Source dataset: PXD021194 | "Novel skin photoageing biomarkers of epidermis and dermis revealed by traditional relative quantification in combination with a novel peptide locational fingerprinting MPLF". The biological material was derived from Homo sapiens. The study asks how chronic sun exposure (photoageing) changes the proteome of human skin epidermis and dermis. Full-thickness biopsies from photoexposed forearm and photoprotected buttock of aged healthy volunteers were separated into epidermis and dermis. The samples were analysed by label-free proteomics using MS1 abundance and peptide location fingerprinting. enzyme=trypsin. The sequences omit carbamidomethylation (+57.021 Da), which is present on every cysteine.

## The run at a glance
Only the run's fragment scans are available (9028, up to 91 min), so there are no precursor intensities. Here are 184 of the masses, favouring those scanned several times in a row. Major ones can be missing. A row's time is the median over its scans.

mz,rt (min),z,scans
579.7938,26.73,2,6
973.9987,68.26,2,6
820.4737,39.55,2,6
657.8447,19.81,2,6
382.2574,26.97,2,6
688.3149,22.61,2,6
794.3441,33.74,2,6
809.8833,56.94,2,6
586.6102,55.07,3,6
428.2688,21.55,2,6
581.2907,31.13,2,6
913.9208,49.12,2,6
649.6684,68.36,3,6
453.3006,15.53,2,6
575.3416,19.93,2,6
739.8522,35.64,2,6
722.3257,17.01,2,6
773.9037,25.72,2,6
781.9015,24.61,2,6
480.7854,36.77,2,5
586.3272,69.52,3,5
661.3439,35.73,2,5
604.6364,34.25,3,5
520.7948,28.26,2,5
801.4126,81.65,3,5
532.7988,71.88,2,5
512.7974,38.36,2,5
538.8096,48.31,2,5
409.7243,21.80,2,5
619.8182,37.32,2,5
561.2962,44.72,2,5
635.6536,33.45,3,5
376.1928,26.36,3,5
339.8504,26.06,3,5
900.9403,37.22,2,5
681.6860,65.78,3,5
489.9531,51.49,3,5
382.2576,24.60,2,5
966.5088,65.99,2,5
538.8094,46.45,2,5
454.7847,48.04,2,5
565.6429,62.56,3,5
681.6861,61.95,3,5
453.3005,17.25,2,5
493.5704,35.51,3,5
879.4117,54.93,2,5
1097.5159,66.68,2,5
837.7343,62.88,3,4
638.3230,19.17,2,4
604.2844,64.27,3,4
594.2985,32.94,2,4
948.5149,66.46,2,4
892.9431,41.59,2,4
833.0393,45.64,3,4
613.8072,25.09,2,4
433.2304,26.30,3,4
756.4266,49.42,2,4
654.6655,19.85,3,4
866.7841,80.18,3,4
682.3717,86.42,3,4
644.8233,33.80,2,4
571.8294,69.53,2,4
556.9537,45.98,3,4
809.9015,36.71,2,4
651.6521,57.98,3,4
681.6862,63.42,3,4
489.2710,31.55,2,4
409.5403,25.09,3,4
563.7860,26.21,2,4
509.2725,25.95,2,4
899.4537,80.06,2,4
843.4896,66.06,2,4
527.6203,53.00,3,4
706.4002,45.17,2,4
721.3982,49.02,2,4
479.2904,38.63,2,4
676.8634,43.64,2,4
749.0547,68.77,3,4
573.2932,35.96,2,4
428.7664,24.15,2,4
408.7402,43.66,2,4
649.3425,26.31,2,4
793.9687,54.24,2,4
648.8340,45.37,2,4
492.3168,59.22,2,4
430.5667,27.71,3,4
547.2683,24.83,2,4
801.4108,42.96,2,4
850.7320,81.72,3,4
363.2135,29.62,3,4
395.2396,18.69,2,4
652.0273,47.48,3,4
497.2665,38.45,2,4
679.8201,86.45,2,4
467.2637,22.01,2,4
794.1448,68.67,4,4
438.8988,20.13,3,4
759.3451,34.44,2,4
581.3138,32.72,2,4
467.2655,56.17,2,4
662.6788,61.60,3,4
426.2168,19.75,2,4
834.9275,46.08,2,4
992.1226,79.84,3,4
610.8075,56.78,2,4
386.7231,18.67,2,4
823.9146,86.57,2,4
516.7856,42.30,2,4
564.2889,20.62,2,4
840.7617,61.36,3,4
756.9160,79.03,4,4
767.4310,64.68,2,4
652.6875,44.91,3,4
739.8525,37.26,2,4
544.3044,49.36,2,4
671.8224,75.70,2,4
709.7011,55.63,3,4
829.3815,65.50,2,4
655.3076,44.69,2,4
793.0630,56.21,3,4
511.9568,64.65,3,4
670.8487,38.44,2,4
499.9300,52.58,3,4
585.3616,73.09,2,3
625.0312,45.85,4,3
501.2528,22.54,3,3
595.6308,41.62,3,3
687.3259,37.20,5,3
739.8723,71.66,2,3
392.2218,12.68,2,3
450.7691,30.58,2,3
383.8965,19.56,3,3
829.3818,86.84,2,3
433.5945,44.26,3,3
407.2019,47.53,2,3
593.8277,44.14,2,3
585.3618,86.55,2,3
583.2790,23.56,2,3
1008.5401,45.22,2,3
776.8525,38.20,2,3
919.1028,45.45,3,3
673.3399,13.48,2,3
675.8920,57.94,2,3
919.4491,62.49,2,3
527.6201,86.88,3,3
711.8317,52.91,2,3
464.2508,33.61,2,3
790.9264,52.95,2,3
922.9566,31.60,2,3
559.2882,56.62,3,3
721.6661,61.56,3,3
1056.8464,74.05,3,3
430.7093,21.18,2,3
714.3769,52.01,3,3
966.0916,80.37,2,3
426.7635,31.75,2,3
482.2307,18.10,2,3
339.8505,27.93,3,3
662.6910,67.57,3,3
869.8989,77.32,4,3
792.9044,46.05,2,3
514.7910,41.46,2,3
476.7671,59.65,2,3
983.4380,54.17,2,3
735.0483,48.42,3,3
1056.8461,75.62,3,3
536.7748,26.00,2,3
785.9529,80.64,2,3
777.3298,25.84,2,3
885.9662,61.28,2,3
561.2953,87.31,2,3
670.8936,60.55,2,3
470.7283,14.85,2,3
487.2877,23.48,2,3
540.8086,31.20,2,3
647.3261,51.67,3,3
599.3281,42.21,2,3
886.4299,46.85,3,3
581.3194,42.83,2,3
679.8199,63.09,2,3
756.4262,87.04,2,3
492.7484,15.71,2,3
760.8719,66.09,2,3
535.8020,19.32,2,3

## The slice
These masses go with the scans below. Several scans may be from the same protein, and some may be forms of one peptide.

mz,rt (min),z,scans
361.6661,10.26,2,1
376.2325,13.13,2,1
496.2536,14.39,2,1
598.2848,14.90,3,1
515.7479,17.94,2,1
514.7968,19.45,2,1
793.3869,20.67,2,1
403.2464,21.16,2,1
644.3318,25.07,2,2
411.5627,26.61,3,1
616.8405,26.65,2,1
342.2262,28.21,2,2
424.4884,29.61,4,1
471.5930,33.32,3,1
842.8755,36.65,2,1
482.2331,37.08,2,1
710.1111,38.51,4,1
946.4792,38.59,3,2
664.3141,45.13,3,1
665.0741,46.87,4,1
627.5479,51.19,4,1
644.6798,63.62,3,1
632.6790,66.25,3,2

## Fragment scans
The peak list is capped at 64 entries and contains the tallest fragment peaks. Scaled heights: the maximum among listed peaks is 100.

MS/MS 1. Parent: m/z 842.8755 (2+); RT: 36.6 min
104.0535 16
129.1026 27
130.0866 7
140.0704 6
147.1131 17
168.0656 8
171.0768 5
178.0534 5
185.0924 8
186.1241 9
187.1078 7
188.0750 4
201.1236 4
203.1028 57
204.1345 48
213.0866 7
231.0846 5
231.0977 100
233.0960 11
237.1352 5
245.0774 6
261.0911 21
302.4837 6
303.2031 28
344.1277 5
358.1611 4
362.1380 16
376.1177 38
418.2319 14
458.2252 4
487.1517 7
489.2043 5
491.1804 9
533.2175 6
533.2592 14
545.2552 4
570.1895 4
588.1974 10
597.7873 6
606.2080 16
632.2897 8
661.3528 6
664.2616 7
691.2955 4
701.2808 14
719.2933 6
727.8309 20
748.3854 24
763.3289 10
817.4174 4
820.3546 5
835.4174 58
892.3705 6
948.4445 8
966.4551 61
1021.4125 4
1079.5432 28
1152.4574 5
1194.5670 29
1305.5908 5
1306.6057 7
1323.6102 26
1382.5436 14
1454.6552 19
Labelled peaks:
* 104.0535 = imm(M)
* 129.1026 = y1-H2O
* 130.0866 = y1-NH3
* 147.1131 = y1
* 186.1241 = y2-H2O
* 187.1078 = y2-NH3
* 203.1028 = a2
* 204.1345 = y2
* 213.0866 = b2-H2O
* 231.0977 = b2
* 233.0960 = int. EM-CO
* 245.0774 = int. ED
* 261.0911 = int. EM
* 303.2031 = y3
* 344.1277 = b3-H2O
* 358.1611 = int. EDL
* 362.1380 = b3
* 376.1177 = int. MED
* 418.2319 = y4
* 458.2252 = int. KDDV
* 489.2043 = int. MEDL
* 491.1804 = b4
* 533.2592 = y5
* 588.1974 = b5-H2O
* 597.7873 = y11++
* 606.2080 = b5
* 661.3528 = y6
* 691.2955 = a6
* 701.2808 = b6-H2O
* 719.2933 = b6
* 727.8309 = y13++
* 748.3854 = y7
* 835.4174 = y8
* 948.4445 = y9-H2O
* 966.4551 = y9
* 1079.5432 = y10
* 1194.5670 = y11
* 1305.5908 = y12-H2O
* 1323.6102 = y12
* 1382.5436 = b12
* 1454.6552 = y13
Suggested sequence: TEMEDLMSSKDDVGK
Certainty: very strong, 99%
Source protein: Myosin-9 (MYH9, P35579)

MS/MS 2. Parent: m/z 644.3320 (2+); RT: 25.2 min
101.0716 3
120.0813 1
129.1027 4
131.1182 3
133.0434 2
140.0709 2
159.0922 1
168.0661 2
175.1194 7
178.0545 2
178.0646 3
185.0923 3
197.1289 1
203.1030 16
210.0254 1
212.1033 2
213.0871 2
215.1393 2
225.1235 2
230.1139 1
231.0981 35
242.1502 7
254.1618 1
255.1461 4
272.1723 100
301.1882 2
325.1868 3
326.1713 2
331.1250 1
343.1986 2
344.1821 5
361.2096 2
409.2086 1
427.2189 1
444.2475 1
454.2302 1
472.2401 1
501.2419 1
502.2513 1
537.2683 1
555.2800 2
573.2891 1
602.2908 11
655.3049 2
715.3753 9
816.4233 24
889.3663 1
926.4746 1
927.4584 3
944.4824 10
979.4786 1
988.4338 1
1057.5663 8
Labelled peaks:
* 101.0716 = imm(Q)
* 175.1194 = y1
* 197.1289 = int. TI-H2O
* 203.1030 = a2
* 212.1033 = int. QT-H2O
* 213.0871 = b2-H2O
* 215.1393 = int. TI
* 230.1139 = int. QT
* 231.0981 = b2
* 242.1502 = int. LQ
* 254.1618 = y2-H2O
* 255.1461 = y2-NH3
* 272.1723 = y2
* 325.1868 = int. LQT-H2O
* 326.1713 = b3-H2O
* 331.1250 = int. TND
* 343.1986 = int. LQT
* 344.1821 = b3
* 444.2475 = a4
* 454.2302 = b4-H2O
* 472.2401 = b4
* 501.2419 = y4
* 555.2800 = b5-H2O
* 573.2891 = b5
* 602.2908 = y5
* 715.3753 = y6
* 816.4233 = y7
* 926.4746 = y8-H2O
* 927.4584 = y8-NH3
* 944.4824 = y8
* 1057.5663 = y9
Suggested sequence: TELQTITNDPR
Certainty: very strong, 99%
Source protein: Collagen alpha-3(VI) chain (COL6A3, P12111)

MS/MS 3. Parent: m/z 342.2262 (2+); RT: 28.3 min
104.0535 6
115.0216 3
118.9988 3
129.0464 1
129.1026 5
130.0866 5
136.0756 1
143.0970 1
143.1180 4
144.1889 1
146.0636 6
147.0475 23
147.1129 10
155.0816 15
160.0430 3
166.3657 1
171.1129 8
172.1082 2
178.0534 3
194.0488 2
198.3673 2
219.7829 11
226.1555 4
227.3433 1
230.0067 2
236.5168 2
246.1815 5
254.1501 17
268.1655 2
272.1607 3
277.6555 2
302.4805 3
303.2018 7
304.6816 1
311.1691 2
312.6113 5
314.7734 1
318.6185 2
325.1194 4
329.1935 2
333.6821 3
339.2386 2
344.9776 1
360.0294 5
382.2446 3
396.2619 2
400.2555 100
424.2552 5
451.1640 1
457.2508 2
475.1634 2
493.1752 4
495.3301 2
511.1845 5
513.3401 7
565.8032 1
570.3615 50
Labelled peaks:
* 129.1026 = y1-H2O
* 130.0866 = y1-NH3
* 143.1180 = a2
* 147.1129 = y1
* 155.0816 = int. PG
* 171.1129 = b2
* 246.1815 = y2
* 254.1501 = int. PGV
* 268.1655 = int. GIP
* 303.2018 = y3
* 382.2446 = y4-H2O
* 400.2555 = y4
* 513.3401 = y5
* 570.3615 = y6
Suggested sequence: IGIPGVK
Certainty: very strong, 99%
Source protein: Neuroblast differentiation-associated protein AHNAK (AHNAK, Q09666)

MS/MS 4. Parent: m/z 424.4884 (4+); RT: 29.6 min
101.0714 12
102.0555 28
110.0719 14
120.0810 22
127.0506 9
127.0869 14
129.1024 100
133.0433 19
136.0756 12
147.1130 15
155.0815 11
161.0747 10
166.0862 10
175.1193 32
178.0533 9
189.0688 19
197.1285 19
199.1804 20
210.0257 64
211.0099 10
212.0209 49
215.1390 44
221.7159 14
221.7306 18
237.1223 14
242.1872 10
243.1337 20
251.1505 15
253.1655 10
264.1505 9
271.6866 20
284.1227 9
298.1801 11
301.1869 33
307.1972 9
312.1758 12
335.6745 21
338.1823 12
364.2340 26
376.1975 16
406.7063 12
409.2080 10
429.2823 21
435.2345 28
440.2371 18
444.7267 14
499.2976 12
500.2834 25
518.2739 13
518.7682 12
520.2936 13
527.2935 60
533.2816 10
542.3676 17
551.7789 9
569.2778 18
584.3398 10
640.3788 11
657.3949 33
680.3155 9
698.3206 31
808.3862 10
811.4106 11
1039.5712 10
Labelled peaks:
* 102.0555 = imm(E)
* 129.1024 = y1-H2O
* 147.1130 = y1
* 215.1390 = a2
* 243.1337 = b2
* 271.6866 = y5++
* 301.1869 = y3
* 429.2823 = y4
* 520.2936 = y10++
* 542.3676 = y5
* 584.3398 = y11++
* 657.3949 = y6
* 1039.5712 = y10
Suggested sequence: LEGDLKGPEVDIKGPK
Certainty: very strong, 98%
Source protein: Neuroblast differentiation-associated protein AHNAK (AHNAK, Q09666)

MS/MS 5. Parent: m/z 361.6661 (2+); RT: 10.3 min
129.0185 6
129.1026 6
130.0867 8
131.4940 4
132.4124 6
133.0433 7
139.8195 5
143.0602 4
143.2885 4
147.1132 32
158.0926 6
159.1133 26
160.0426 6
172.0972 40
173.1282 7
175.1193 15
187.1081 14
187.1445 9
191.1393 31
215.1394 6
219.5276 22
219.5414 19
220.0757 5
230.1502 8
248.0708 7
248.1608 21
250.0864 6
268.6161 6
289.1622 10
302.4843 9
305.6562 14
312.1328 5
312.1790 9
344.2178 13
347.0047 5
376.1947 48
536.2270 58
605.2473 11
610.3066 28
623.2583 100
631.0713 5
Labelled peaks:
* 133.0433 = imm(C(cam))
* 158.0926 = y1-NH3
* 159.1133 = a2
* 175.1193 = y1
* 187.1081 = b2
* 220.0757 = int. SC-CO
* 248.0708 = int. SC
* 268.6161 = y5++
* 289.1622 = y3
* 312.1328 = y6++
* 376.1947 = y4
* 536.2270 = y5
* 605.2473 = y6-H2O
* 623.2583 = y6
Suggested sequence: VSCSGGR
Certainty: very strong, 99%
Source protein: Collagen alpha-3(VI) chain (COL6A3, P12111)

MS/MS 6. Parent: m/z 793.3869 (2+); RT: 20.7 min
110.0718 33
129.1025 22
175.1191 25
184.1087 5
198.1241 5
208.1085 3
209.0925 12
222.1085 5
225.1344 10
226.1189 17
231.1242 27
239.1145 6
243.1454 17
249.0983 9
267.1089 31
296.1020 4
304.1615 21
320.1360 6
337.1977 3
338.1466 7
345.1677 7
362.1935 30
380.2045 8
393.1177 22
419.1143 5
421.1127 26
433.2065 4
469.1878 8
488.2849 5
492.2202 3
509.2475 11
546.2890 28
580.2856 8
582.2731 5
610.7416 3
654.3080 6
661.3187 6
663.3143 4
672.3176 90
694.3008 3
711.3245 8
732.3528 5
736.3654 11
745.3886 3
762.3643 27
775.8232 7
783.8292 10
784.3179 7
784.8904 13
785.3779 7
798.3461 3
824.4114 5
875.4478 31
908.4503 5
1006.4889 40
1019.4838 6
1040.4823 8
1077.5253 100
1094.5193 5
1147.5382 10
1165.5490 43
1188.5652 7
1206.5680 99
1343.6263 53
Labelled peaks:
* 110.0718 = imm(H)
* 175.1191 = y1
* 225.1344 = b2-H2O
* 226.1189 = b2-NH3
* 239.1145 = int. HE-CO
* 243.1454 = b2
* 249.0983 = int. HE-H2O
* 267.1089 = int. HE
* 304.1615 = y2
* 320.1360 = int. HEA-H2O
* 338.1466 = int. HEA
* 362.1935 = b3-H2O
* 380.2045 = b3
* 433.2065 = y3
* 469.1878 = int. HEAM
* 492.2202 = b4-NH3
* 509.2475 = b4
* 546.2890 = y4
* 580.2856 = b5
* 661.3187 = y5
* 663.3143 = y11-H2O++
* 672.3176 = y11++
* 694.3008 = b6-NH3
* 711.3245 = b6
* 736.3654 = y12++
* 762.3643 = y6
* 824.4114 = b7
* 875.4478 = y7
* 1006.4889 = y8
* 1040.4823 = b9
* 1077.5253 = y9
* 1188.5652 = y10-H2O
* 1206.5680 = y10
* 1343.6263 = y11
Suggested sequence: NKHEAMITDLEER
Certainty: very strong, 99%
Source protein: Myosin-9 (MYH9, P35579)

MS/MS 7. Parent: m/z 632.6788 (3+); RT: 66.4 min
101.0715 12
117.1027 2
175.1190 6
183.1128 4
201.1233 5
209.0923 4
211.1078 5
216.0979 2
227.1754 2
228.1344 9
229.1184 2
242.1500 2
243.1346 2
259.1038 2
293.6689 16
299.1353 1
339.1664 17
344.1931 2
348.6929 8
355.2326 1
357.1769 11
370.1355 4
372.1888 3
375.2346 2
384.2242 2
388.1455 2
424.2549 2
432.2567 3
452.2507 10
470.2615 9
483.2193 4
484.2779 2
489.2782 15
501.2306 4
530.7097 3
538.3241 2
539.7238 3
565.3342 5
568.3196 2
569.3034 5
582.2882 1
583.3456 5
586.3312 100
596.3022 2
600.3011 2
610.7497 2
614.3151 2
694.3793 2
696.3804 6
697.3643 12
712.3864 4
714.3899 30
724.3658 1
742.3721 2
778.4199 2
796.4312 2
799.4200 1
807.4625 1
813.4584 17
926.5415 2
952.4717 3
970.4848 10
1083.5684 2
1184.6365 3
Labelled peaks:
* 101.0715 = a1
* 175.1190 = y1
* 216.0979 = a2
* 344.1931 = a3
* 372.1888 = b3
* 724.3658 = b7-H2O
* 742.3721 = b7
* 1083.5684 = b10
Suggested sequence: QDKDAIAILDGIPSRQR
Certainty: strong, 85%
Runners-up: something unlisted [very weak, 15%]
Source protein: Anaphase-promoting complex subunit 7 (ANAPC7, Q9UJX3)

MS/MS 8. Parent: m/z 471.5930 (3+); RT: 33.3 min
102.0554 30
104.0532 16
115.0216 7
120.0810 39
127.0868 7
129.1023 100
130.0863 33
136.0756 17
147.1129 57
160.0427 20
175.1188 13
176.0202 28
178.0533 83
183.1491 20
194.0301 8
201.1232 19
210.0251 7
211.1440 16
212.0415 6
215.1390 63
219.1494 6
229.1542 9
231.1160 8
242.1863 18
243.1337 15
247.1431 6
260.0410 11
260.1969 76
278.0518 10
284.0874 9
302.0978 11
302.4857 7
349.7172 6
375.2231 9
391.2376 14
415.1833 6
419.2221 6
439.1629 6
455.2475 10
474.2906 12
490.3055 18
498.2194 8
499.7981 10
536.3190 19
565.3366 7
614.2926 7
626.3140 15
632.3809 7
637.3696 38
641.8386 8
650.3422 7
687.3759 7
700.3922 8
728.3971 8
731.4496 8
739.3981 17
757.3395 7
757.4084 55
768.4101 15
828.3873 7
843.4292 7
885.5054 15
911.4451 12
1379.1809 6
Relative to scan 4, the neutral mass is about 282.17 Da lighter. Recurring here: that scan's b2 and y1. Shifted by that mass: that scan's y5 to 260.1969 (y2 here), y6 to 375.2231 (y3 here), y10 to 757.4084 (y7 here).
Labelled peaks:
* 102.0554 = imm(E)
* 129.1023 = y1-H2O
* 130.0863 = y1-NH3
* 147.1129 = y1
* 215.1390 = a2
* 242.1863 = y2-H2O
* 243.1337 = b2
* 260.1969 = y2
* 284.0874 = int. EGD-H2O
* 302.0978 = int. EGD
* 375.2231 = y3
* 415.1833 = b4
* 474.2906 = y4
* 499.7981 = y9++
* 650.3422 = y12++
* 700.3922 = y6
* 739.3981 = y7-H2O
* 757.4084 = y7
* 885.5054 = y8
Suggested sequence: LEGDLKGPEVDIK
Certainty: very strong, 99%
Source protein: Neuroblast differentiation-associated protein AHNAK (AHNAK, Q09666)

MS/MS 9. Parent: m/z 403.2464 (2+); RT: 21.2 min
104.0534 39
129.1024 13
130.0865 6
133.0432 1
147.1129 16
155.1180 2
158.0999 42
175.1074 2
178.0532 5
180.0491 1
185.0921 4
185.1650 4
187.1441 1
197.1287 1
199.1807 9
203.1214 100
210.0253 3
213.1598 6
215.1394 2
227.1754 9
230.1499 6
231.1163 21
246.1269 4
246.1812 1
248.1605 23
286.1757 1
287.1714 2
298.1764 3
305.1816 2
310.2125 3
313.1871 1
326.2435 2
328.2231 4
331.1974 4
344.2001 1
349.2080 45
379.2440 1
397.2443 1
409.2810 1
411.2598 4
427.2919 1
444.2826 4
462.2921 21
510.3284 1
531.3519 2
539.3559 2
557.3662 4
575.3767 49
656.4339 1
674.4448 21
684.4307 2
Labelled peaks:
* 104.0534 = imm(M)
* 129.1024 = y1-H2O
* 130.0865 = y1-NH3
* 147.1129 = y1
* 185.1650 = int. VI-CO
* 187.1441 = int. IT-CO
* 197.1287 = int. IT-H2O
* 199.1807 = int. II-CO
* 203.1214 = a2
* 213.1598 = int. VI
* 215.1394 = int. IT
* 227.1754 = int. II
* 230.1499 = y2-H2O
* 231.1163 = b2
* 248.1605 = y2
* 310.2125 = int. IIT-H2O
* 326.2435 = int. VII
* 328.2231 = int. IIT
* 331.1974 = y3-H2O
* 344.2001 = b3
* 349.2080 = y3
* 427.2919 = int. VIIT
* 444.2826 = y4-H2O
* 462.2921 = y4
* 557.3662 = y5-H2O
* 575.3767 = y5
* 656.4339 = y6-H2O
* 674.4448 = y6
Suggested sequence: MVIITTK
Certainty: weak, 50%
Runners-up: MVLITTK [weak, 50%]
Mass alone cannot separate the I and L versions.
Source protein: C-X-C motif chemokine 14 (CXCL14, O95715) (or a close relative)

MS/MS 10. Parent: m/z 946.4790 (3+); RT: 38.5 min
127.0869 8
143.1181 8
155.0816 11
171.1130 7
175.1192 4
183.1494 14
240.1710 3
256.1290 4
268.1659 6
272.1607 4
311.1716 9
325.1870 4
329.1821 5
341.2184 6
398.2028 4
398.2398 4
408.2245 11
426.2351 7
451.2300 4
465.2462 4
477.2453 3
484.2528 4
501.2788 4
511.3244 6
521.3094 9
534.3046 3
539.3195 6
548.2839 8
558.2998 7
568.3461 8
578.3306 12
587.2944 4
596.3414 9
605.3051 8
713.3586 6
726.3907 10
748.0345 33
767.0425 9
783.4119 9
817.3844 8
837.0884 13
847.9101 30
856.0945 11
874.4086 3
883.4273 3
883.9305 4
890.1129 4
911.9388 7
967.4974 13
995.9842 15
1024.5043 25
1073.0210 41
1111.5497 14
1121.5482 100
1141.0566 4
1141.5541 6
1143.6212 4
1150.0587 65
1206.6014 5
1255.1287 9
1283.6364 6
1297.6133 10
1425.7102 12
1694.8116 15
Labelled peaks:
* 127.0869 = int. GP-CO
* 143.1181 = a2
* 155.0816 = int. GP
* 171.1130 = b2
* 175.1192 = y1
* 256.1290 = int. TGP
* 268.1659 = int. GPI
* 272.1607 = b3
* 311.1716 = b4-H2O
* 325.1870 = int. GPIG
* 329.1821 = b4
* 398.2028 = int. PGDK
* 398.2398 = a5
* 408.2245 = b5-H2O
* 426.2351 = b5
* 451.2300 = int. PGPAGA
* 477.2453 = int. PPGPAG
* 484.2528 = y11++
* 501.2788 = y5
* 511.3244 = a6
* 521.3094 = b6-H2O
* 539.3195 = b6
* 558.2998 = y6
* 568.3461 = a7
* 578.3306 = b7-H2O
* 596.3414 = b7
* 713.3586 = y16++
* 726.3907 = y8
* 783.4119 = y9
* 847.9101 = y19++
* 856.0945 = y30+++
* 883.4273 = y20++
* 883.9305 = y20++ iso1
* 911.9388 = y21++
* 967.4974 = y11
* 995.9842 = y23++
* 1073.0210 = y25++
* 1111.5497 = y13
* 1121.5482 = y26++
* 1141.0566 = y27-H2O++
* 1141.5541 = y27-NH3++
* 1143.6212 = b14
* 1150.0587 = y27++
* 1206.6014 = y28++
* 1255.1287 = y29++
* 1283.6364 = y30++
* 1297.6133 = y15
* 1425.7102 = y16
* 1694.8116 = y19
Suggested sequence: GLTGPIGPPGPAGAPGDKGESGPSGPAGPTGAR
Certainty: very strong, 99%
Source protein: Collagen alpha-1(I) chain (COL1A1, P02452)

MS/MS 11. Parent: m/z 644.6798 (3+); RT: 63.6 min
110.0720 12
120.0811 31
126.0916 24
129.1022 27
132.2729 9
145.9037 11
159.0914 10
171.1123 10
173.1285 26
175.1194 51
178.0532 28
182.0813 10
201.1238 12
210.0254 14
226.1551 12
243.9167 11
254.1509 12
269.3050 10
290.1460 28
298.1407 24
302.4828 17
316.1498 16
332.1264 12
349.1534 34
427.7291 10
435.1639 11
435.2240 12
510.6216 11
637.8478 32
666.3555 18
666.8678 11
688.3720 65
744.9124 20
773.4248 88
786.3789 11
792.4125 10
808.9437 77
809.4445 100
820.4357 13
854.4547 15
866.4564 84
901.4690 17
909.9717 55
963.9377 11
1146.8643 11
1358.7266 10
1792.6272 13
Labelled peaks:
* 120.0811 = imm(F)
* 171.1123 = int. GI
* 173.1285 = a2
* 175.1194 = y1
* 201.1238 = b2
* 290.1460 = y2
* 298.1407 = b3-H2O
* 316.1498 = b3
* 637.8478 = y10++
* 688.3720 = y11++
* 744.9124 = y12++
* 773.4248 = y13++
* 808.9437 = y14++
* 809.4445 = y14++ iso1
* 866.4564 = y15++
* 909.9717 = y16++
Suggested sequence: LSDAGITPLFLTRQEDR
Certainty: very strong, 99%
Source protein: Collagen alpha-3(VI) chain (COL6A3, P12111)

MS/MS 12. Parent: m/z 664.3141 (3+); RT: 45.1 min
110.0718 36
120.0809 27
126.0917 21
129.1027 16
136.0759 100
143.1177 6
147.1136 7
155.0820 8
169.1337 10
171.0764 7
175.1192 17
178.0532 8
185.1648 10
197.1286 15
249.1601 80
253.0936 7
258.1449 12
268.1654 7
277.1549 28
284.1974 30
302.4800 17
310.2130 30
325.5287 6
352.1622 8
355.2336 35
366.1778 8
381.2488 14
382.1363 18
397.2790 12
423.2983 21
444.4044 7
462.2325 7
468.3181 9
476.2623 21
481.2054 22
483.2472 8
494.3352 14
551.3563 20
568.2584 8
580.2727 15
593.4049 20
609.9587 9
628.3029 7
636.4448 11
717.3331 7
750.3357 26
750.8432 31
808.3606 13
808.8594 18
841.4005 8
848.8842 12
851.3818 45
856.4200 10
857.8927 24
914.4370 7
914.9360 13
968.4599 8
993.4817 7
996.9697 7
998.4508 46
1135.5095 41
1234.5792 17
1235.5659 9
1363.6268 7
Labelled peaks:
* 110.0718 = imm(H)
* 120.0809 = imm(F)
* 136.0759 = imm(Y)
* 155.0820 = int. PG
* 175.1192 = y1
* 249.1601 = a2
* 253.0936 = int. DH
* 277.1549 = b2
* 352.1622 = int. VDH
* 366.1778 = int. HEV
* 382.1363 = int. DHE
* 476.2623 = y4
* 481.2054 = int. VDHE
* 568.2584 = y9++
* 609.9587 = y15+++
* 628.3029 = b5
* 750.3357 = y6
* 750.8432 = y12++
* 808.3606 = y13++
* 808.8594 = y13++ iso1
* 848.8842 = y14-H2O++
* 851.3818 = y7
* 856.4200 = b7
* 857.8927 = y14++
* 914.4370 = y15++
* 914.9360 = y15++ iso1
* 993.4817 = b8
* 998.4508 = y8
* 1135.5095 = y9
* 1234.5792 = y10
* 1363.6268 = y11
Suggested sequence: YLVDHEVHFTCNPGFR
Certainty: very strong, 99%
Source protein: Fibulin-7 (FBLN7, Q53RD9)

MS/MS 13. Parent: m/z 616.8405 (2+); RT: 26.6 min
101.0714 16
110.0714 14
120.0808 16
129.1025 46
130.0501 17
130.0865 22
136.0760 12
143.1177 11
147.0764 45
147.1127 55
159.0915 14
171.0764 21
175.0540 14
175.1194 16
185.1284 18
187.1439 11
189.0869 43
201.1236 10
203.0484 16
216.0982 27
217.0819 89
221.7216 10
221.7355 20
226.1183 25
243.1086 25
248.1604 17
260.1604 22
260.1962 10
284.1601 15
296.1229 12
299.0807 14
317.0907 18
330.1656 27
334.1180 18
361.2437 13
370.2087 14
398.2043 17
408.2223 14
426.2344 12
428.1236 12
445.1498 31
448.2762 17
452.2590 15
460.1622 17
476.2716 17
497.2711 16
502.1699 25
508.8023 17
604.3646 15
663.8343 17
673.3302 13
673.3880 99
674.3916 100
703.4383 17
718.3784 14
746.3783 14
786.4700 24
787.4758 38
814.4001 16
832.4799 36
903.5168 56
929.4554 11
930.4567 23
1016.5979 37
Labelled peaks:
* 129.1025 = y1-H2O
* 130.0865 = y1-NH3
* 147.1127 = y1
* 189.0869 = a2
* 217.0819 = b2
* 260.1962 = y2
* 330.1656 = b3
* 361.2437 = y3
* 452.2590 = y8++
* 476.2716 = y4
* 508.8023 = y9++
* 604.3646 = y5
* 703.4383 = y6
* 832.4799 = y7
* 903.5168 = y8
* 1016.5979 = y9
Suggested sequence: SELAEVKDTLK
Certainty: very strong, 99%
Source protein: EMILIN-2 (EMILIN2, Q9BXX0)

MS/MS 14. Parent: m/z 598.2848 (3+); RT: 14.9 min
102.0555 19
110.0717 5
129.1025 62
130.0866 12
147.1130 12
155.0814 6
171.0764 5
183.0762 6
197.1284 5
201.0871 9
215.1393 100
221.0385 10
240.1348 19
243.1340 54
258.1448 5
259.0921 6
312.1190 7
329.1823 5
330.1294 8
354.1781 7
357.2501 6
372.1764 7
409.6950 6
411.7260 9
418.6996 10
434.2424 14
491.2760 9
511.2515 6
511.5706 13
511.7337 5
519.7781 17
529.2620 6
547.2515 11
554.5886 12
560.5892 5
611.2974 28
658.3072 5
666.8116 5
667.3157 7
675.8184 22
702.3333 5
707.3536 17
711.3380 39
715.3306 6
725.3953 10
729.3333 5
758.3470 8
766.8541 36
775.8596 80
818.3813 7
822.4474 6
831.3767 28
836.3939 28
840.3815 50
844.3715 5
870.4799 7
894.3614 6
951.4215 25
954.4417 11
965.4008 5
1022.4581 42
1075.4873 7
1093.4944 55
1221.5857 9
Labelled peaks:
* 102.0555 = imm(E)
* 129.1025 = y1-H2O
* 130.0866 = y1-NH3
* 147.1130 = y1
* 183.0762 = int. EA-H2O
* 201.0871 = int. EA
* 215.1393 = a2
* 240.1348 = int. EK-H2O
* 243.1340 = b2
* 258.1448 = int. EK
* 259.0921 = int. EE
* 312.1190 = int. EEA-H2O
* 329.1823 = int. AEK
* 330.1294 = int. EEA
* 354.1781 = y6++
* 372.1764 = b3
* 409.6950 = y7-H2O++
* 418.6996 = y7++
* 491.2760 = y4
* 511.7337 = y9++
* 547.2515 = y10++
* 560.5892 = y15+++
* 611.2974 = y11++
* 666.8116 = y12-H2O++
* 667.3157 = y12-H2O++ iso1
* 675.8184 = y12++
* 702.3333 = y13-H2O++
* 707.3536 = y6
* 711.3380 = y13++
* 758.3470 = b14++
* 766.8541 = y14-H2O++
* 775.8596 = y14++
* 818.3813 = y7-H2O
* 831.3767 = y15-H2O++
* 836.3939 = y7
* 840.3815 = y15++
* 951.4215 = y8
* 1022.4581 = y9
* 1075.4873 = y10-H2O
* 1093.4944 = y10
* 1221.5857 = y11
Suggested sequence: LEEAEKAADESERGMK
Certainty: very strong, 99%
Source protein: Tropomyosin alpha-1 chain (TPM1, P09493) (or a close relative)

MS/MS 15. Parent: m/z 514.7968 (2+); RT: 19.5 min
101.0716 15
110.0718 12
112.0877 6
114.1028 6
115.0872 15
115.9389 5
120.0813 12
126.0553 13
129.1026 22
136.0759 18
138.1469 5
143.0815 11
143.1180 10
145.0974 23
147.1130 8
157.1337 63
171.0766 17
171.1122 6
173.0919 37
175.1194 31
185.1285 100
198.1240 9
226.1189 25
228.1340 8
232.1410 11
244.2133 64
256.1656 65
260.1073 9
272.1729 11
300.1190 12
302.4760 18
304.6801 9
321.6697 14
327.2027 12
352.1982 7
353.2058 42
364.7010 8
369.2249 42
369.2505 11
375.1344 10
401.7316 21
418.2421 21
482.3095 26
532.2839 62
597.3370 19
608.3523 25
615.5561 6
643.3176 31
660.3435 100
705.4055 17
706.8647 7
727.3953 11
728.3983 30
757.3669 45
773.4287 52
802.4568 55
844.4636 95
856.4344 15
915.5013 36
Labelled peaks:
* 101.0716 = imm(Q)
* 112.0877 = imm(R-NH3)
* 115.0872 = int. AA-CO
* 143.0815 = int. AA
* 157.1337 = a2
* 175.1194 = y1
* 185.1285 = b2
* 232.1410 = y2
* 256.1656 = b3
* 321.6697 = y6-H2O++
* 369.2505 = b4
* 418.2421 = y4
* 532.2839 = y5
* 643.3176 = y6-NH3
* 660.3435 = y6
* 773.4287 = y7
* 844.4636 = y8
* 915.5013 = y9
Suggested sequence: LAALQNSVGR
Certainty: very strong, 99%
Source protein: Fibulin-7 (FBLN7, Q53RD9)

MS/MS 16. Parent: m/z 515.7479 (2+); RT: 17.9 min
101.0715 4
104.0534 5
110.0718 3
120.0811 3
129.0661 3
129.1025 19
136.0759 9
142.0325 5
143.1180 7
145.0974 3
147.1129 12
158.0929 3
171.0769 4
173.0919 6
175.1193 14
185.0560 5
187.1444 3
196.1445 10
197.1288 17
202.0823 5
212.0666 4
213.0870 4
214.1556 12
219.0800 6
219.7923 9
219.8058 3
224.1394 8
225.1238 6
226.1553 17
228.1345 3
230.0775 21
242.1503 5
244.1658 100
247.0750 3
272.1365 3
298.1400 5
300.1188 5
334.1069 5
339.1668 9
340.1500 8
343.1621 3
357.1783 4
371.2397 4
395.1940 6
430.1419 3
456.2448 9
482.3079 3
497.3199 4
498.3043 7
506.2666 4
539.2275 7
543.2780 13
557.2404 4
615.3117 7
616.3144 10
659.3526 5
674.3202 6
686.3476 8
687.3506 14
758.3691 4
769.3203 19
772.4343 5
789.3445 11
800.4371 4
Labelled peaks:
* 101.0715 = a1
* 104.0534 = imm(M)
* 129.1025 = y1-H2O
* 147.1129 = y1
* 213.0870 = int. PD
* 214.1556 = a2
* 219.0800 = int. MS
* 224.1394 = b2-H2O
* 225.1238 = b2-NH3
* 226.1553 = y2-H2O
* 242.1503 = b2
* 244.1658 = y2
* 247.0750 = int. DM
* 300.1188 = int. SPD
* 334.1069 = int. DMS
* 339.1668 = b3-H2O
* 340.1500 = b3-NH3
* 357.1783 = b3
* 456.2448 = y4
* 543.2780 = y5
* 557.2404 = b5-H2O
* 674.3202 = y6
* 769.3203 = b7-H2O
* 789.3445 = y7
Suggested sequence: QLDMSPDPK
Certainty: very strong, 99%
Source protein: Collagen alpha-3(VI) chain (COL6A3, P12111)

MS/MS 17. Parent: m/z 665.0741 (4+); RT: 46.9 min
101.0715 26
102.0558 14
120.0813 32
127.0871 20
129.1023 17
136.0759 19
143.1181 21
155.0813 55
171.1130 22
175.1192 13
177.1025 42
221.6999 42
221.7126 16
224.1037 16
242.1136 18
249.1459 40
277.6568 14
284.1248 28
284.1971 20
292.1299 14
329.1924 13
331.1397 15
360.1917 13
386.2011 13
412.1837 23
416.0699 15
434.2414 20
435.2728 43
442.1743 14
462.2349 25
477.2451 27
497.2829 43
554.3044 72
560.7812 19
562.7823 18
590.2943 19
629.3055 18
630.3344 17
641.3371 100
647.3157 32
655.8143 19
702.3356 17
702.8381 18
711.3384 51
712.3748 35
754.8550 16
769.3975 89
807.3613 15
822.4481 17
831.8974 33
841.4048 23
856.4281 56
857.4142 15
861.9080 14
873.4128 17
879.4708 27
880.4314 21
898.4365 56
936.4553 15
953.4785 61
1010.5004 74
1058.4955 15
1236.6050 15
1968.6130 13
Labelled peaks:
* 101.0715 = imm(Q)
* 102.0558 = imm(E)
* 120.0813 = imm(F)
* 127.0871 = int. GP-CO
* 143.1181 = int. GL-CO
* 155.0813 = int. GP
* 171.1130 = int. GL
* 175.1192 = y1
* 177.1025 = a2
* 224.1037 = int. PGS-H2O
* 242.1136 = int. PGS
* 249.1459 = y5++
* 277.6568 = y6++
* 284.1248 = int. PGE
* 292.1299 = b3
* 329.1924 = y3
* 331.1397 = b4-H2O
* 386.2011 = int. SGLQ
* 412.1837 = int. PGEQ
* 434.2414 = a5
* 462.2349 = b5
* 477.2451 = y11++
* 497.2829 = y5
* 554.3044 = y6
* 560.7812 = y13-H2O++
* 590.2943 = b6
* 629.3055 = b7-H2O
* 641.3371 = y7
* 647.3157 = b7
* 702.3356 = y16-H2O++
* 702.8381 = y16-NH3++
* 711.3384 = y16++
* 712.3748 = y8
* 754.8550 = y17++
* 769.3975 = y9
* 831.8974 = y19++
* 856.4281 = y10
* 880.4314 = y20++
* 898.4365 = b10
* 936.4553 = y11-NH3
* 953.4785 = y11
* 1010.5004 = y12
* 1236.6050 = b14
Suggested sequence: GFSGLQGPPGPPGSPGEQGPSGASGPAGPR
Certainty: very strong, 99%
Source protein: Collagen alpha-1(I) chain (COL1A1, P02452)

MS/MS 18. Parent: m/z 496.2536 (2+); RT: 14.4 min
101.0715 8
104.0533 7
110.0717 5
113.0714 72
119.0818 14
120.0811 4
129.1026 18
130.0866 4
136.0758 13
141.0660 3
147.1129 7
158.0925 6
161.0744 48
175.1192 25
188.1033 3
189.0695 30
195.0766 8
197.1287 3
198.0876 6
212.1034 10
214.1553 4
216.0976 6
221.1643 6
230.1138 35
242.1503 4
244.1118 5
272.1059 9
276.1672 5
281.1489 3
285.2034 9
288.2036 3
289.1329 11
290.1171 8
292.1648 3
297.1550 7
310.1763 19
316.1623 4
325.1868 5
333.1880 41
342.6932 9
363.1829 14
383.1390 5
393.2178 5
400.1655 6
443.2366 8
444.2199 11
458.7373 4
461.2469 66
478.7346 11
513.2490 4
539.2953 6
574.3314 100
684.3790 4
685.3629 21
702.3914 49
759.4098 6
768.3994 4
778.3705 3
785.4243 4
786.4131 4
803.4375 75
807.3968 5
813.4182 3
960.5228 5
Labelled peaks:
* 101.0715 = imm(Q)
* 104.0533 = imm(M)
* 158.0925 = y1-NH3
* 161.0744 = a2
* 175.1192 = y1
* 189.0695 = b2
* 212.1034 = int. TQ-H2O
* 214.1553 = int. QL-CO
* 230.1138 = int. TQ
* 242.1503 = int. QL
* 272.1059 = b3-H2O
* 276.1672 = y2
* 290.1171 = b3
* 316.1623 = y3-NH3
* 333.1880 = y3
* 342.6932 = y6-H2O++
* 393.2178 = y7-H2O++
* 400.1655 = b4-H2O
* 443.2366 = y4-H2O
* 444.2199 = y4-NH3
* 458.7373 = y8-H2O++
* 461.2469 = y4
* 513.2490 = b5-H2O
* 574.3314 = y5
* 684.3790 = y6-H2O
* 685.3629 = y6-NH3
* 702.3914 = y6
* 785.4243 = y7-H2O
* 786.4131 = y7-NH3
* 803.4375 = y7
Suggested sequence: GMTQLQGTR
Certainty: very strong, 99%
Source protein: Collagen alpha-3(VI) chain (COL6A3, P12111)

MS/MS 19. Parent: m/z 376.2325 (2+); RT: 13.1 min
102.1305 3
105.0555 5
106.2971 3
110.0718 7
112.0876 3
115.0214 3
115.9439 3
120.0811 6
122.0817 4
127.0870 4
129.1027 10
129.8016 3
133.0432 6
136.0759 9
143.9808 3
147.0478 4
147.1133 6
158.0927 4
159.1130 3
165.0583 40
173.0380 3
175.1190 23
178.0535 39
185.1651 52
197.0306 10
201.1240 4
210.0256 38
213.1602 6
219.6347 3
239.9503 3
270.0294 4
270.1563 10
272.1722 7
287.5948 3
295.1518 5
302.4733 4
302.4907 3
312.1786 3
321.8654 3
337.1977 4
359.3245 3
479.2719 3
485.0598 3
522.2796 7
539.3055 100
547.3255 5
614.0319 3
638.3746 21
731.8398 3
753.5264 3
Labelled peaks:
* 110.0718 = imm(H)
* 112.0876 = imm(R-NH3)
* 158.0927 = y1-NH3
* 175.1190 = y1
* 185.1651 = a2
* 213.1602 = b2
* 270.1563 = y5++
* 295.1518 = y2-NH3
* 312.1786 = y2
* 522.2796 = y5-NH3
* 539.3055 = y5
* 638.3746 = y6
Suggested sequence: LVGGLHR
Certainty: strong, 95%
Source protein: CD5 antigen-like (CD5L, O43866)

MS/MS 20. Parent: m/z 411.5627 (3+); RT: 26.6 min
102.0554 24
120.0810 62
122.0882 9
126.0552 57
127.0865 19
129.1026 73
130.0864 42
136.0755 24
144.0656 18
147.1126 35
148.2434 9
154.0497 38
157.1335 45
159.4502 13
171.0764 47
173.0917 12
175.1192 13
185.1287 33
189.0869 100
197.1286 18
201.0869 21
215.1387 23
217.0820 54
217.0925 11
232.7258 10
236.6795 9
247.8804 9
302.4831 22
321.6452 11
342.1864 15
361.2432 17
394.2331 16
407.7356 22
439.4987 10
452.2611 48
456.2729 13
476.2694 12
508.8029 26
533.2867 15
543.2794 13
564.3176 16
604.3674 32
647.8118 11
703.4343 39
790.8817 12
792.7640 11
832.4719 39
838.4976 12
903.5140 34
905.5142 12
Same neutral mass as scan 13, in a different charge state and at about the same time. The peaks in common include that scan's y3, y4, y5, y6, y7, y8, y8++ and y9++.
Labelled peaks:
* 102.0554 = imm(E)
* 122.0882 = y2-NH3++
* 129.1026 = y1-H2O
* 130.0864 = y1-NH3
* 147.1126 = y1
* 157.1335 = int. LA-CO
* 173.0917 = int. AE-CO
* 185.1287 = int. LA
* 189.0869 = a2
* 197.1286 = int. TL-H2O
* 201.0869 = int. AE
* 215.1387 = int. TL
* 217.0820 = b2
* 361.2432 = y3
* 407.7356 = y7-H2O++
* 452.2611 = y8++
* 476.2694 = y4
* 508.8029 = y9++
* 564.3176 = y10-H2O++
* 604.3674 = y5
* 703.4343 = y6
* 832.4719 = y7
* 903.5140 = y8
Suggested sequence: SELAEVKDTLK
Certainty: very strong, 99%
Source protein: EMILIN-2 (EMILIN2, Q9BXX0)

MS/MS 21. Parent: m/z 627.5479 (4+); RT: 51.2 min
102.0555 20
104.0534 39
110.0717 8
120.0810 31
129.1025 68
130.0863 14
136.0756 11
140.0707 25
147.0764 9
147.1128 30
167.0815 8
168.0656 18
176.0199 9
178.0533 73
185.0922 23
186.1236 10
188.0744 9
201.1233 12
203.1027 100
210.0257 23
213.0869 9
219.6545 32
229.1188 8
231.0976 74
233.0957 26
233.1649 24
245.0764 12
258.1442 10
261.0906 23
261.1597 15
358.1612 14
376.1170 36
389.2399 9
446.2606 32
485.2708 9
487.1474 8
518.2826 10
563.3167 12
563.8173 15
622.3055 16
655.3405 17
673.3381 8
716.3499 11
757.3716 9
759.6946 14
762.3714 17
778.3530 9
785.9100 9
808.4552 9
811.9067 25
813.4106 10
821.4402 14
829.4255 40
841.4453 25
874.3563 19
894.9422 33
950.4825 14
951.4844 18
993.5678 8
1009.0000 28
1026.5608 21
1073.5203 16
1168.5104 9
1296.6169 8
Against scan 1, this peptide measures about 822.43 Da heavier. Shared peaks include scan 1's b2 and y1. Moved by the same mass, divided by the ion's charge: that scan's y2 to 1026.5608 (y9 here), y11++ to 1009.0000 (y18++ here).
Labelled peaks:
* 102.0555 = imm(E)
* 104.0534 = imm(M)
* 110.0717 = imm(H)
* 129.1025 = y1-H2O
* 130.0863 = y1-NH3
* 147.1128 = y1
* 186.1236 = int. GK
* 201.1233 = int. DL-CO
* 203.1027 = a2
* 213.0869 = b2-H2O
* 229.1188 = int. DL
* 231.0976 = b2
* 233.0957 = int. EM-CO
* 245.0764 = int. ED
* 258.1442 = y2-H2O
* 261.0906 = int. EM
* 358.1612 = int. EDL
* 376.1170 = int. MED
* 389.2399 = y3
* 485.2708 = y8++
* 518.2826 = y4
* 563.3167 = y10++
* 563.8173 = y10++ iso1
* 655.3405 = y5
* 759.6946 = y20+++
* 785.9100 = y14++
* 829.4255 = y15++
* 841.4453 = y7
* 894.9422 = y16++
* 951.4844 = y17++
* 1009.0000 = y18++
* 1026.5608 = y9
* 1073.5203 = y19++
Suggested sequence: TEMEDLMSSKDDVGKSVHELEK
Certainty: very strong, 99%
Source protein: Myosin-9 (MYH9, P35579)

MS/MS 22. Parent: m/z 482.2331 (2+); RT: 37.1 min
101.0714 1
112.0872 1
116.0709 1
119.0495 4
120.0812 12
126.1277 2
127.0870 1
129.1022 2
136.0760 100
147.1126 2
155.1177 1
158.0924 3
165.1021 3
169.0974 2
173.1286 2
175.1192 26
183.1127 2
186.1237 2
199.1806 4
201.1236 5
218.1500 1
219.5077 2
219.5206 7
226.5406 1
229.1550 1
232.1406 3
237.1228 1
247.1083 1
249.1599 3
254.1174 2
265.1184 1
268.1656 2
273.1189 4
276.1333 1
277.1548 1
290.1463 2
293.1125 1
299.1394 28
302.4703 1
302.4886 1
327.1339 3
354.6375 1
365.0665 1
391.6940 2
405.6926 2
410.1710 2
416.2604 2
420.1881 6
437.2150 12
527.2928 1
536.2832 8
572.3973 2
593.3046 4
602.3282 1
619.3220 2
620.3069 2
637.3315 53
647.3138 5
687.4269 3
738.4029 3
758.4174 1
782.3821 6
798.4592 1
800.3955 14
Labelled peaks:
* 112.0872 = imm(R-NH3)
* 120.0812 = imm(F)
* 136.0760 = imm(Y)
* 158.0924 = y1-NH3
* 173.1286 = int. TV-CO
* 175.1192 = y1
* 183.1127 = int. TV-H2O
* 201.1236 = int. TV
* 237.1228 = int. YT-CO
* 247.1083 = int. YT-H2O
* 265.1184 = int. YT
* 273.1189 = y2-NH3
* 290.1463 = y2
* 299.1394 = a2
* 327.1339 = b2
* 391.6940 = y6-H2O++
* 410.1710 = b3-H2O
* 420.1881 = y3-NH3
* 437.2150 = y3
* 536.2832 = y4
* 619.3220 = y5-H2O
* 620.3069 = y5-NH3
* 637.3315 = y5
* 782.3821 = y6-H2O
* 800.3955 = y6
Suggested sequence: YYTVFDR
Certainty: very strong, 99%
Source protein: Cathepsin D (CTSD, P07339)

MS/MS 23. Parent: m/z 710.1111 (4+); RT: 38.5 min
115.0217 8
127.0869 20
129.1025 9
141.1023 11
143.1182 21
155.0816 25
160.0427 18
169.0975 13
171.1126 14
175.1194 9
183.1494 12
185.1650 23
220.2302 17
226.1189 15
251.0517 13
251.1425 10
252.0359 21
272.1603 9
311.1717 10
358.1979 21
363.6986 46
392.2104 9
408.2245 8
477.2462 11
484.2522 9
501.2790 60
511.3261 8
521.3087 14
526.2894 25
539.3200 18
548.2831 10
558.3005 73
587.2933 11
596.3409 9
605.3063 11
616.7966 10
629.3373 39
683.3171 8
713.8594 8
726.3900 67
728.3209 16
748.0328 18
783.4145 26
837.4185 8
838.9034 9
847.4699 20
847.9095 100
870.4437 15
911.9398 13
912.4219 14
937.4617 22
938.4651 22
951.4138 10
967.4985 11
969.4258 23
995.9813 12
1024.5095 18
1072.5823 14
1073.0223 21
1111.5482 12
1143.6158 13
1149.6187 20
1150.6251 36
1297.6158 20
The same neutral mass as scan 10, in a different charge state and at about the same time. Recurring here: that scan's y11, y11++, y13, y15, y19++, y21++, y23++ and y25++.
Labelled peaks:
* 127.0869 = int. GP-CO
* 141.1023 = int. PA-CO
* 143.1182 = a2
* 155.0816 = int. GP
* 169.0975 = int. PA
* 171.1126 = b2
* 175.1194 = y1
* 226.1189 = int. GPA
* 251.1425 = y5++
* 272.1603 = b3
* 311.1717 = b4-H2O
* 363.6986 = y8++
* 392.2104 = y9++
* 408.2245 = b5-H2O
* 477.2462 = int. PPGPAG
* 484.2522 = y11++
* 501.2790 = y5
* 511.3261 = a6
* 521.3087 = b6-H2O
* 539.3200 = b6
* 558.3005 = y6
* 596.3409 = b7
* 629.3373 = y7
* 726.3900 = y8
* 748.0328 = y26+++
* 783.4145 = y9
* 838.9034 = y19-H2O++
* 847.4699 = b10
* 847.9095 = y19++
* 870.4437 = y10
* 911.9398 = y21++
* 967.4985 = y11
* 995.9813 = y23++
* 1024.5095 = y12
* 1072.5823 = b13
* 1073.0223 = y25++
* 1111.5482 = y13
* 1143.6158 = b14
* 1297.6158 = y15
Suggested sequence: GLTGPIGPPGPAGAPGDKGESGPSGPAGPTGAR
Certainty: very strong, 99%
Source protein: Collagen alpha-1(I) chain (COL1A1, P02452)

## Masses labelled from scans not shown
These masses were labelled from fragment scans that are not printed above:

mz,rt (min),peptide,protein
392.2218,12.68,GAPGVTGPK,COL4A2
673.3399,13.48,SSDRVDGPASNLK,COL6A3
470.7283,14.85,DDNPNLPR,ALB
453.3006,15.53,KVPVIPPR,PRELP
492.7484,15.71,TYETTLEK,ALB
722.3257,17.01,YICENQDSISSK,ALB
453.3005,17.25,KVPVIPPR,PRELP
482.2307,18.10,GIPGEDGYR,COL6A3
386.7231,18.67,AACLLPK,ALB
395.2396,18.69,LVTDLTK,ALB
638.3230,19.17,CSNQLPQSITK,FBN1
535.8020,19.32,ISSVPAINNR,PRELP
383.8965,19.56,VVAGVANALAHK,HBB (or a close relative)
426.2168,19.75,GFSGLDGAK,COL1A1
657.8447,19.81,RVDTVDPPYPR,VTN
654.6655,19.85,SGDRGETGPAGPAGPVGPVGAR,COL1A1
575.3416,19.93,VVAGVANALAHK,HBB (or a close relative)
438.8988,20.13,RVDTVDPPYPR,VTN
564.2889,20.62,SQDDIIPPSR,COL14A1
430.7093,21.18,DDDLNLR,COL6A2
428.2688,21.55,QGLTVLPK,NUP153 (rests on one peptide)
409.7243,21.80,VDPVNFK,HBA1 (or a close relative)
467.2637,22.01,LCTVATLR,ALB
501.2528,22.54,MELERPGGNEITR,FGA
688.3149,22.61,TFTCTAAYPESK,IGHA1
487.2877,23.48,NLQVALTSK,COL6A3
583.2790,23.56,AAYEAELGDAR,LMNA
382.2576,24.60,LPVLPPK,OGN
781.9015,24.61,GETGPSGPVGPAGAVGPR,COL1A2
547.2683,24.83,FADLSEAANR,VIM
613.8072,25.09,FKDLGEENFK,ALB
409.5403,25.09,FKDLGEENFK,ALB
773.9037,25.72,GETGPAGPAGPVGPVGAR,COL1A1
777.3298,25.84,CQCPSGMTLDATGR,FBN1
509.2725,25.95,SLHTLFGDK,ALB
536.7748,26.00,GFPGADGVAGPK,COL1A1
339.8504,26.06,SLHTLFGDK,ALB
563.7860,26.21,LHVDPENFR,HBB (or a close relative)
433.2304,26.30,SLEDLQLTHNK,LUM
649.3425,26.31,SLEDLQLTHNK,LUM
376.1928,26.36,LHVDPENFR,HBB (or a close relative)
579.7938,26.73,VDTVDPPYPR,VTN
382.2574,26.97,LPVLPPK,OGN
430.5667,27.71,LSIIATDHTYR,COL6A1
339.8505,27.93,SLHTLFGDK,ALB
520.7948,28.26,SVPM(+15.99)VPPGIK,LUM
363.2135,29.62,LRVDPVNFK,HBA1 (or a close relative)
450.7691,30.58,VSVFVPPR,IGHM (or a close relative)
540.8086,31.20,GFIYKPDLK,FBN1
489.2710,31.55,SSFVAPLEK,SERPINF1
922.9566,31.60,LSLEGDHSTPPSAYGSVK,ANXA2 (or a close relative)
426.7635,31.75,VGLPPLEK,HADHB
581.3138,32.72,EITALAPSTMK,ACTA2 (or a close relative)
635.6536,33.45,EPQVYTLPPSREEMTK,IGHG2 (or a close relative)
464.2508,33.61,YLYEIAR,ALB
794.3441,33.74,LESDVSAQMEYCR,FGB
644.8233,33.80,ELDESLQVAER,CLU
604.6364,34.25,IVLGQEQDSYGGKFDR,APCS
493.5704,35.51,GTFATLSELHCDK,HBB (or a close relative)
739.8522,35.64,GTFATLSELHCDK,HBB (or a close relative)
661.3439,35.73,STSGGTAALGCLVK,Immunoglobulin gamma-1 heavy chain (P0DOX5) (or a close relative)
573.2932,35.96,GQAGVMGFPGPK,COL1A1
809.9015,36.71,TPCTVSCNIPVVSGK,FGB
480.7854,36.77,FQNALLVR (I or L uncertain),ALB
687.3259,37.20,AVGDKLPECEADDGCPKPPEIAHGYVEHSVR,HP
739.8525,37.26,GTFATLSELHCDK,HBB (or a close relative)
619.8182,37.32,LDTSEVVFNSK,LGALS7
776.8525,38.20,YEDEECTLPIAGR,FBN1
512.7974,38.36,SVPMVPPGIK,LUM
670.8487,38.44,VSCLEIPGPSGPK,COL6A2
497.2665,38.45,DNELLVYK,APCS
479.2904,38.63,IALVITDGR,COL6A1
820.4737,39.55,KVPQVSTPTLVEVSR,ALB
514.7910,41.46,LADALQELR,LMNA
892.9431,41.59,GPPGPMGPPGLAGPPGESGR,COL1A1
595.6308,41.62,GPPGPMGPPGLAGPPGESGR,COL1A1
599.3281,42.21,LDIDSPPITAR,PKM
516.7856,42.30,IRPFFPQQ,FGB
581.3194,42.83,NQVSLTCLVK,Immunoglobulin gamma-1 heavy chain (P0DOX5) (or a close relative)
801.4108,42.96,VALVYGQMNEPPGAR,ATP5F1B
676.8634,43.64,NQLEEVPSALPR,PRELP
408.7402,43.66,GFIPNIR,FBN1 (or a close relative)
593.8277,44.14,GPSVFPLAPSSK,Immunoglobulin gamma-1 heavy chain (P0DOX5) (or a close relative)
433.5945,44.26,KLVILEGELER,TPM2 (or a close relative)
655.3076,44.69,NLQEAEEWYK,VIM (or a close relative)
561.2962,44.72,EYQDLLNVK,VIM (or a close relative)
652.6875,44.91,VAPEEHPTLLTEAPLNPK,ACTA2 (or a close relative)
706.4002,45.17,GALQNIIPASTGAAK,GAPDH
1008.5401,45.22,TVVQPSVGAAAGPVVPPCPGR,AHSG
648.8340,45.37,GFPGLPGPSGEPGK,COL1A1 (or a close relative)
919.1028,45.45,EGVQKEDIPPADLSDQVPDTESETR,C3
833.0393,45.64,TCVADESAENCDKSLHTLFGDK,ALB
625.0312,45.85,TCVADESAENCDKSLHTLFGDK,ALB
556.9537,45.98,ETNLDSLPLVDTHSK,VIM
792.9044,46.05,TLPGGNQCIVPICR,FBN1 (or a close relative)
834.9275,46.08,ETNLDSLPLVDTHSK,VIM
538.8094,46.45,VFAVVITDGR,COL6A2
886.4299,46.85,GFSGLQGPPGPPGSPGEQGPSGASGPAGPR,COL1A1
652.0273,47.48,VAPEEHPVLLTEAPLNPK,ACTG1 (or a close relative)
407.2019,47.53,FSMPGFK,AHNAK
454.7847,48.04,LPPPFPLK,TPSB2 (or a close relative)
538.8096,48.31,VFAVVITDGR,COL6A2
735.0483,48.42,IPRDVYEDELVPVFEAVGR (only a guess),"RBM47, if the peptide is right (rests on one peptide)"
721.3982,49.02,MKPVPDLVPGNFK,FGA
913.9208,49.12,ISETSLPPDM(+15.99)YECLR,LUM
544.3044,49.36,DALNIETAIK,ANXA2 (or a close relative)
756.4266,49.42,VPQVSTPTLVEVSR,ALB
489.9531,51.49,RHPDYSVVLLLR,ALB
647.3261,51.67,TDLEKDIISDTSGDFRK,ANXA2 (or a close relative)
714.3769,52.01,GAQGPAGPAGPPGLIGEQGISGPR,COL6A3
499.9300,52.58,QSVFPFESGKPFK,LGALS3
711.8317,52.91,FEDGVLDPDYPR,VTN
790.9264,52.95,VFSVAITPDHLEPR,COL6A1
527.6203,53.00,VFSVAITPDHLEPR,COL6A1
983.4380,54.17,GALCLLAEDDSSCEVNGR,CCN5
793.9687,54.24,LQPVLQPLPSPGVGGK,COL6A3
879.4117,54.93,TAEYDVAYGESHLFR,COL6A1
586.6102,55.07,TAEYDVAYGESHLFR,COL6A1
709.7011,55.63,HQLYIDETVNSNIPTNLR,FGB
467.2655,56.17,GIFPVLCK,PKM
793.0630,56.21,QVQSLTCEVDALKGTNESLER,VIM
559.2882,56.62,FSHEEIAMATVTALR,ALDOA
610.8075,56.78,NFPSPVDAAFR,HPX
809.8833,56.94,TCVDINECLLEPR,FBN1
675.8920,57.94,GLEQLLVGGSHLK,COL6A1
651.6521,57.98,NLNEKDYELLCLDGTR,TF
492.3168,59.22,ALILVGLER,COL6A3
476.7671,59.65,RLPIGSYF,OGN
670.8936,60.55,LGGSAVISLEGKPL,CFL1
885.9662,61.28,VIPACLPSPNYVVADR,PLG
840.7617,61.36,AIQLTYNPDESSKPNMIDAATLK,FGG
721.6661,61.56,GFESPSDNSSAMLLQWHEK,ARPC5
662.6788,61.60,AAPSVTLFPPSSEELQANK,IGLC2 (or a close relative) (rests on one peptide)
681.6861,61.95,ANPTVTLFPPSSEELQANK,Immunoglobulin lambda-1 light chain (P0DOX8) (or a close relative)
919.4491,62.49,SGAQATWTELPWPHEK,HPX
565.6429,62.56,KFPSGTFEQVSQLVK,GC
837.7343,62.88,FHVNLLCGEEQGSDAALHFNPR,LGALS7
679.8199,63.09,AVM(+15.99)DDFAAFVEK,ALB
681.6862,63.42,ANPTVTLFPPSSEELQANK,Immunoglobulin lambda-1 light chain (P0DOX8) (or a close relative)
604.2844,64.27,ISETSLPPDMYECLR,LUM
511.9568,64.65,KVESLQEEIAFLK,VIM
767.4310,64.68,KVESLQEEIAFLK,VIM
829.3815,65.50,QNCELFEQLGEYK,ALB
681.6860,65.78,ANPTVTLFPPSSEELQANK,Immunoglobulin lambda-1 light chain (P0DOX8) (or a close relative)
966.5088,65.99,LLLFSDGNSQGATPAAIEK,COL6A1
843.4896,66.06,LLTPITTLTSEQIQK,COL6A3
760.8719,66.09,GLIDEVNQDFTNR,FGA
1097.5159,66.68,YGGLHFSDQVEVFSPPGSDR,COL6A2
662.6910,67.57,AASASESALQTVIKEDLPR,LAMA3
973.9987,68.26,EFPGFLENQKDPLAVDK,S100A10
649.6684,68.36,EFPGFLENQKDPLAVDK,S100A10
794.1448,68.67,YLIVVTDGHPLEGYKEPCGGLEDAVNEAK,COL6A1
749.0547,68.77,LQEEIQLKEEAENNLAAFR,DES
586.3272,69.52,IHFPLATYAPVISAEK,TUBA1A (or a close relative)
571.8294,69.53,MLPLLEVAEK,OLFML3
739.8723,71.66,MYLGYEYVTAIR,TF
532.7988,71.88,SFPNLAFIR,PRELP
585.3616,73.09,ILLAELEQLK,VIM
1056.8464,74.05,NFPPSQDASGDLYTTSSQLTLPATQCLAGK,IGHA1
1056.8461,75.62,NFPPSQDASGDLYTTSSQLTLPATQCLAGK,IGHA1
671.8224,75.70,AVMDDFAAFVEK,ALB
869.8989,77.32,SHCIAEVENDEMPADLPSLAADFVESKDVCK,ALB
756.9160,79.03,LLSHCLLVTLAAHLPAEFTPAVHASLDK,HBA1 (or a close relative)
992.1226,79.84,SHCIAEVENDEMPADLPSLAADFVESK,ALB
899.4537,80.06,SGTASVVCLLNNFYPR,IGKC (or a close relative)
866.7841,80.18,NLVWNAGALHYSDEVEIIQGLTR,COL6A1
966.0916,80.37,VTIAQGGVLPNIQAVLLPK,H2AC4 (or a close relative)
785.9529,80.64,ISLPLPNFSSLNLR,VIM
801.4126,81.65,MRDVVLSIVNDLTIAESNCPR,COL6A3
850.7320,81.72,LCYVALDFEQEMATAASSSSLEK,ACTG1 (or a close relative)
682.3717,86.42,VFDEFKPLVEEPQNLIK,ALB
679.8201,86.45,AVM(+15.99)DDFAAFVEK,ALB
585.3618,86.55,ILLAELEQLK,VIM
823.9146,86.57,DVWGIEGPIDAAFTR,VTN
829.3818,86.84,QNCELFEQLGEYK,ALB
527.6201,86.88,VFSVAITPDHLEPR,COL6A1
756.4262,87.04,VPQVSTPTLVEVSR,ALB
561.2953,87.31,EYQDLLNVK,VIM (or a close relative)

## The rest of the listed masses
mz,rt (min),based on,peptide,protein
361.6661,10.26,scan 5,VSCSGGR,COL6A3
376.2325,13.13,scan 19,LVGGLHR,CD5L
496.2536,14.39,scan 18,GMTQLQGTR,COL6A3
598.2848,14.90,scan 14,LEEAEKAADESERGMK,TPM1 (or a close relative)
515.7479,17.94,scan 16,QLDMSPDPK,COL6A3
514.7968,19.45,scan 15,LAALQNSVGR,FBLN7
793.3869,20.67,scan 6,NKHEAMITDLEER,MYH9
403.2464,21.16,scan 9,MVIITTK (I or L uncertain),CXCL14 (or a close relative)
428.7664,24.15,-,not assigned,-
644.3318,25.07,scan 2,TELQTITNDPR,COL6A3
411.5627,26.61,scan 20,SELAEVKDTLK,EMILIN2
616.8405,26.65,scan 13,SELAEVKDTLK,EMILIN2
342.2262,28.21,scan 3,IGIPGVK,AHNAK
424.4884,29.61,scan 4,LEGDLKGPEVDIKGPK,AHNAK
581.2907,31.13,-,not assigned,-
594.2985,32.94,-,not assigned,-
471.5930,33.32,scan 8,LEGDLKGPEVDIK,AHNAK
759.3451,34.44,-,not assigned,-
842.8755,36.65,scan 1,TEMEDLMSSKDDVGK,MYH9
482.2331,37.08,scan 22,YYTVFDR,CTSD
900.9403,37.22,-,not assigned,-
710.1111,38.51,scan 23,GLTGPIGPPGPAGAPGDKGESGPSGPAGPTGAR,COL1A1
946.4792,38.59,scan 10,GLTGPIGPPGPAGAPGDKGESGPSGPAGPTGAR,COL1A1
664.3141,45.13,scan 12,YLVDHEVHFTCNPGFR,FBLN7
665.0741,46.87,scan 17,GFSGLQGPPGPPGSPGEQGPSGASGPAGPR,COL1A1
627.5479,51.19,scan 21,TEMEDLMSSKDDVGKSVHELEK,MYH9
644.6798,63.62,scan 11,LSDAGITPLFLTRQEDR,COL6A3
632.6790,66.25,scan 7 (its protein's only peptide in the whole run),QDKDAIAILDGIPSRQR,ANAPC7 (rests on one peptide)
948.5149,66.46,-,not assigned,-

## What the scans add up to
- Scans 1, 6 and 21: 3 peptides of Myosin-9 (MYH9, P35579). These scans cover residues 1023-1035 and 1504-1525 of its 1960 residues.
- Scans 2, 5, 11, 16 and 18: 5 peptides of Collagen alpha-3(VI) chain (COL6A3, P12111). These scans cover residues 1581-1591, 1875-1881, 2533-2549, 2648-2656 and 2705-2713 of its 3177 residues.
- Scans 3, 4 and 8: 3 peptides of Neuroblast differentiation-associated protein AHNAK (AHNAK, Q09666). These scans cover residues 3568-3583 and 5241-5247 of its 5890 residues.
- Scans 10, 17 and 23: 2 peptides of Collagen alpha-1(I) chain (COL1A1, P02452). These scans cover residues 764-796 and 1112-1141 of its 1464 residues.
- Scans 12 and 15: 2 peptides of Fibulin-7 (FBLN7, Q53RD9). These scans cover residues 62-71 and 97-112 of its 439 residues.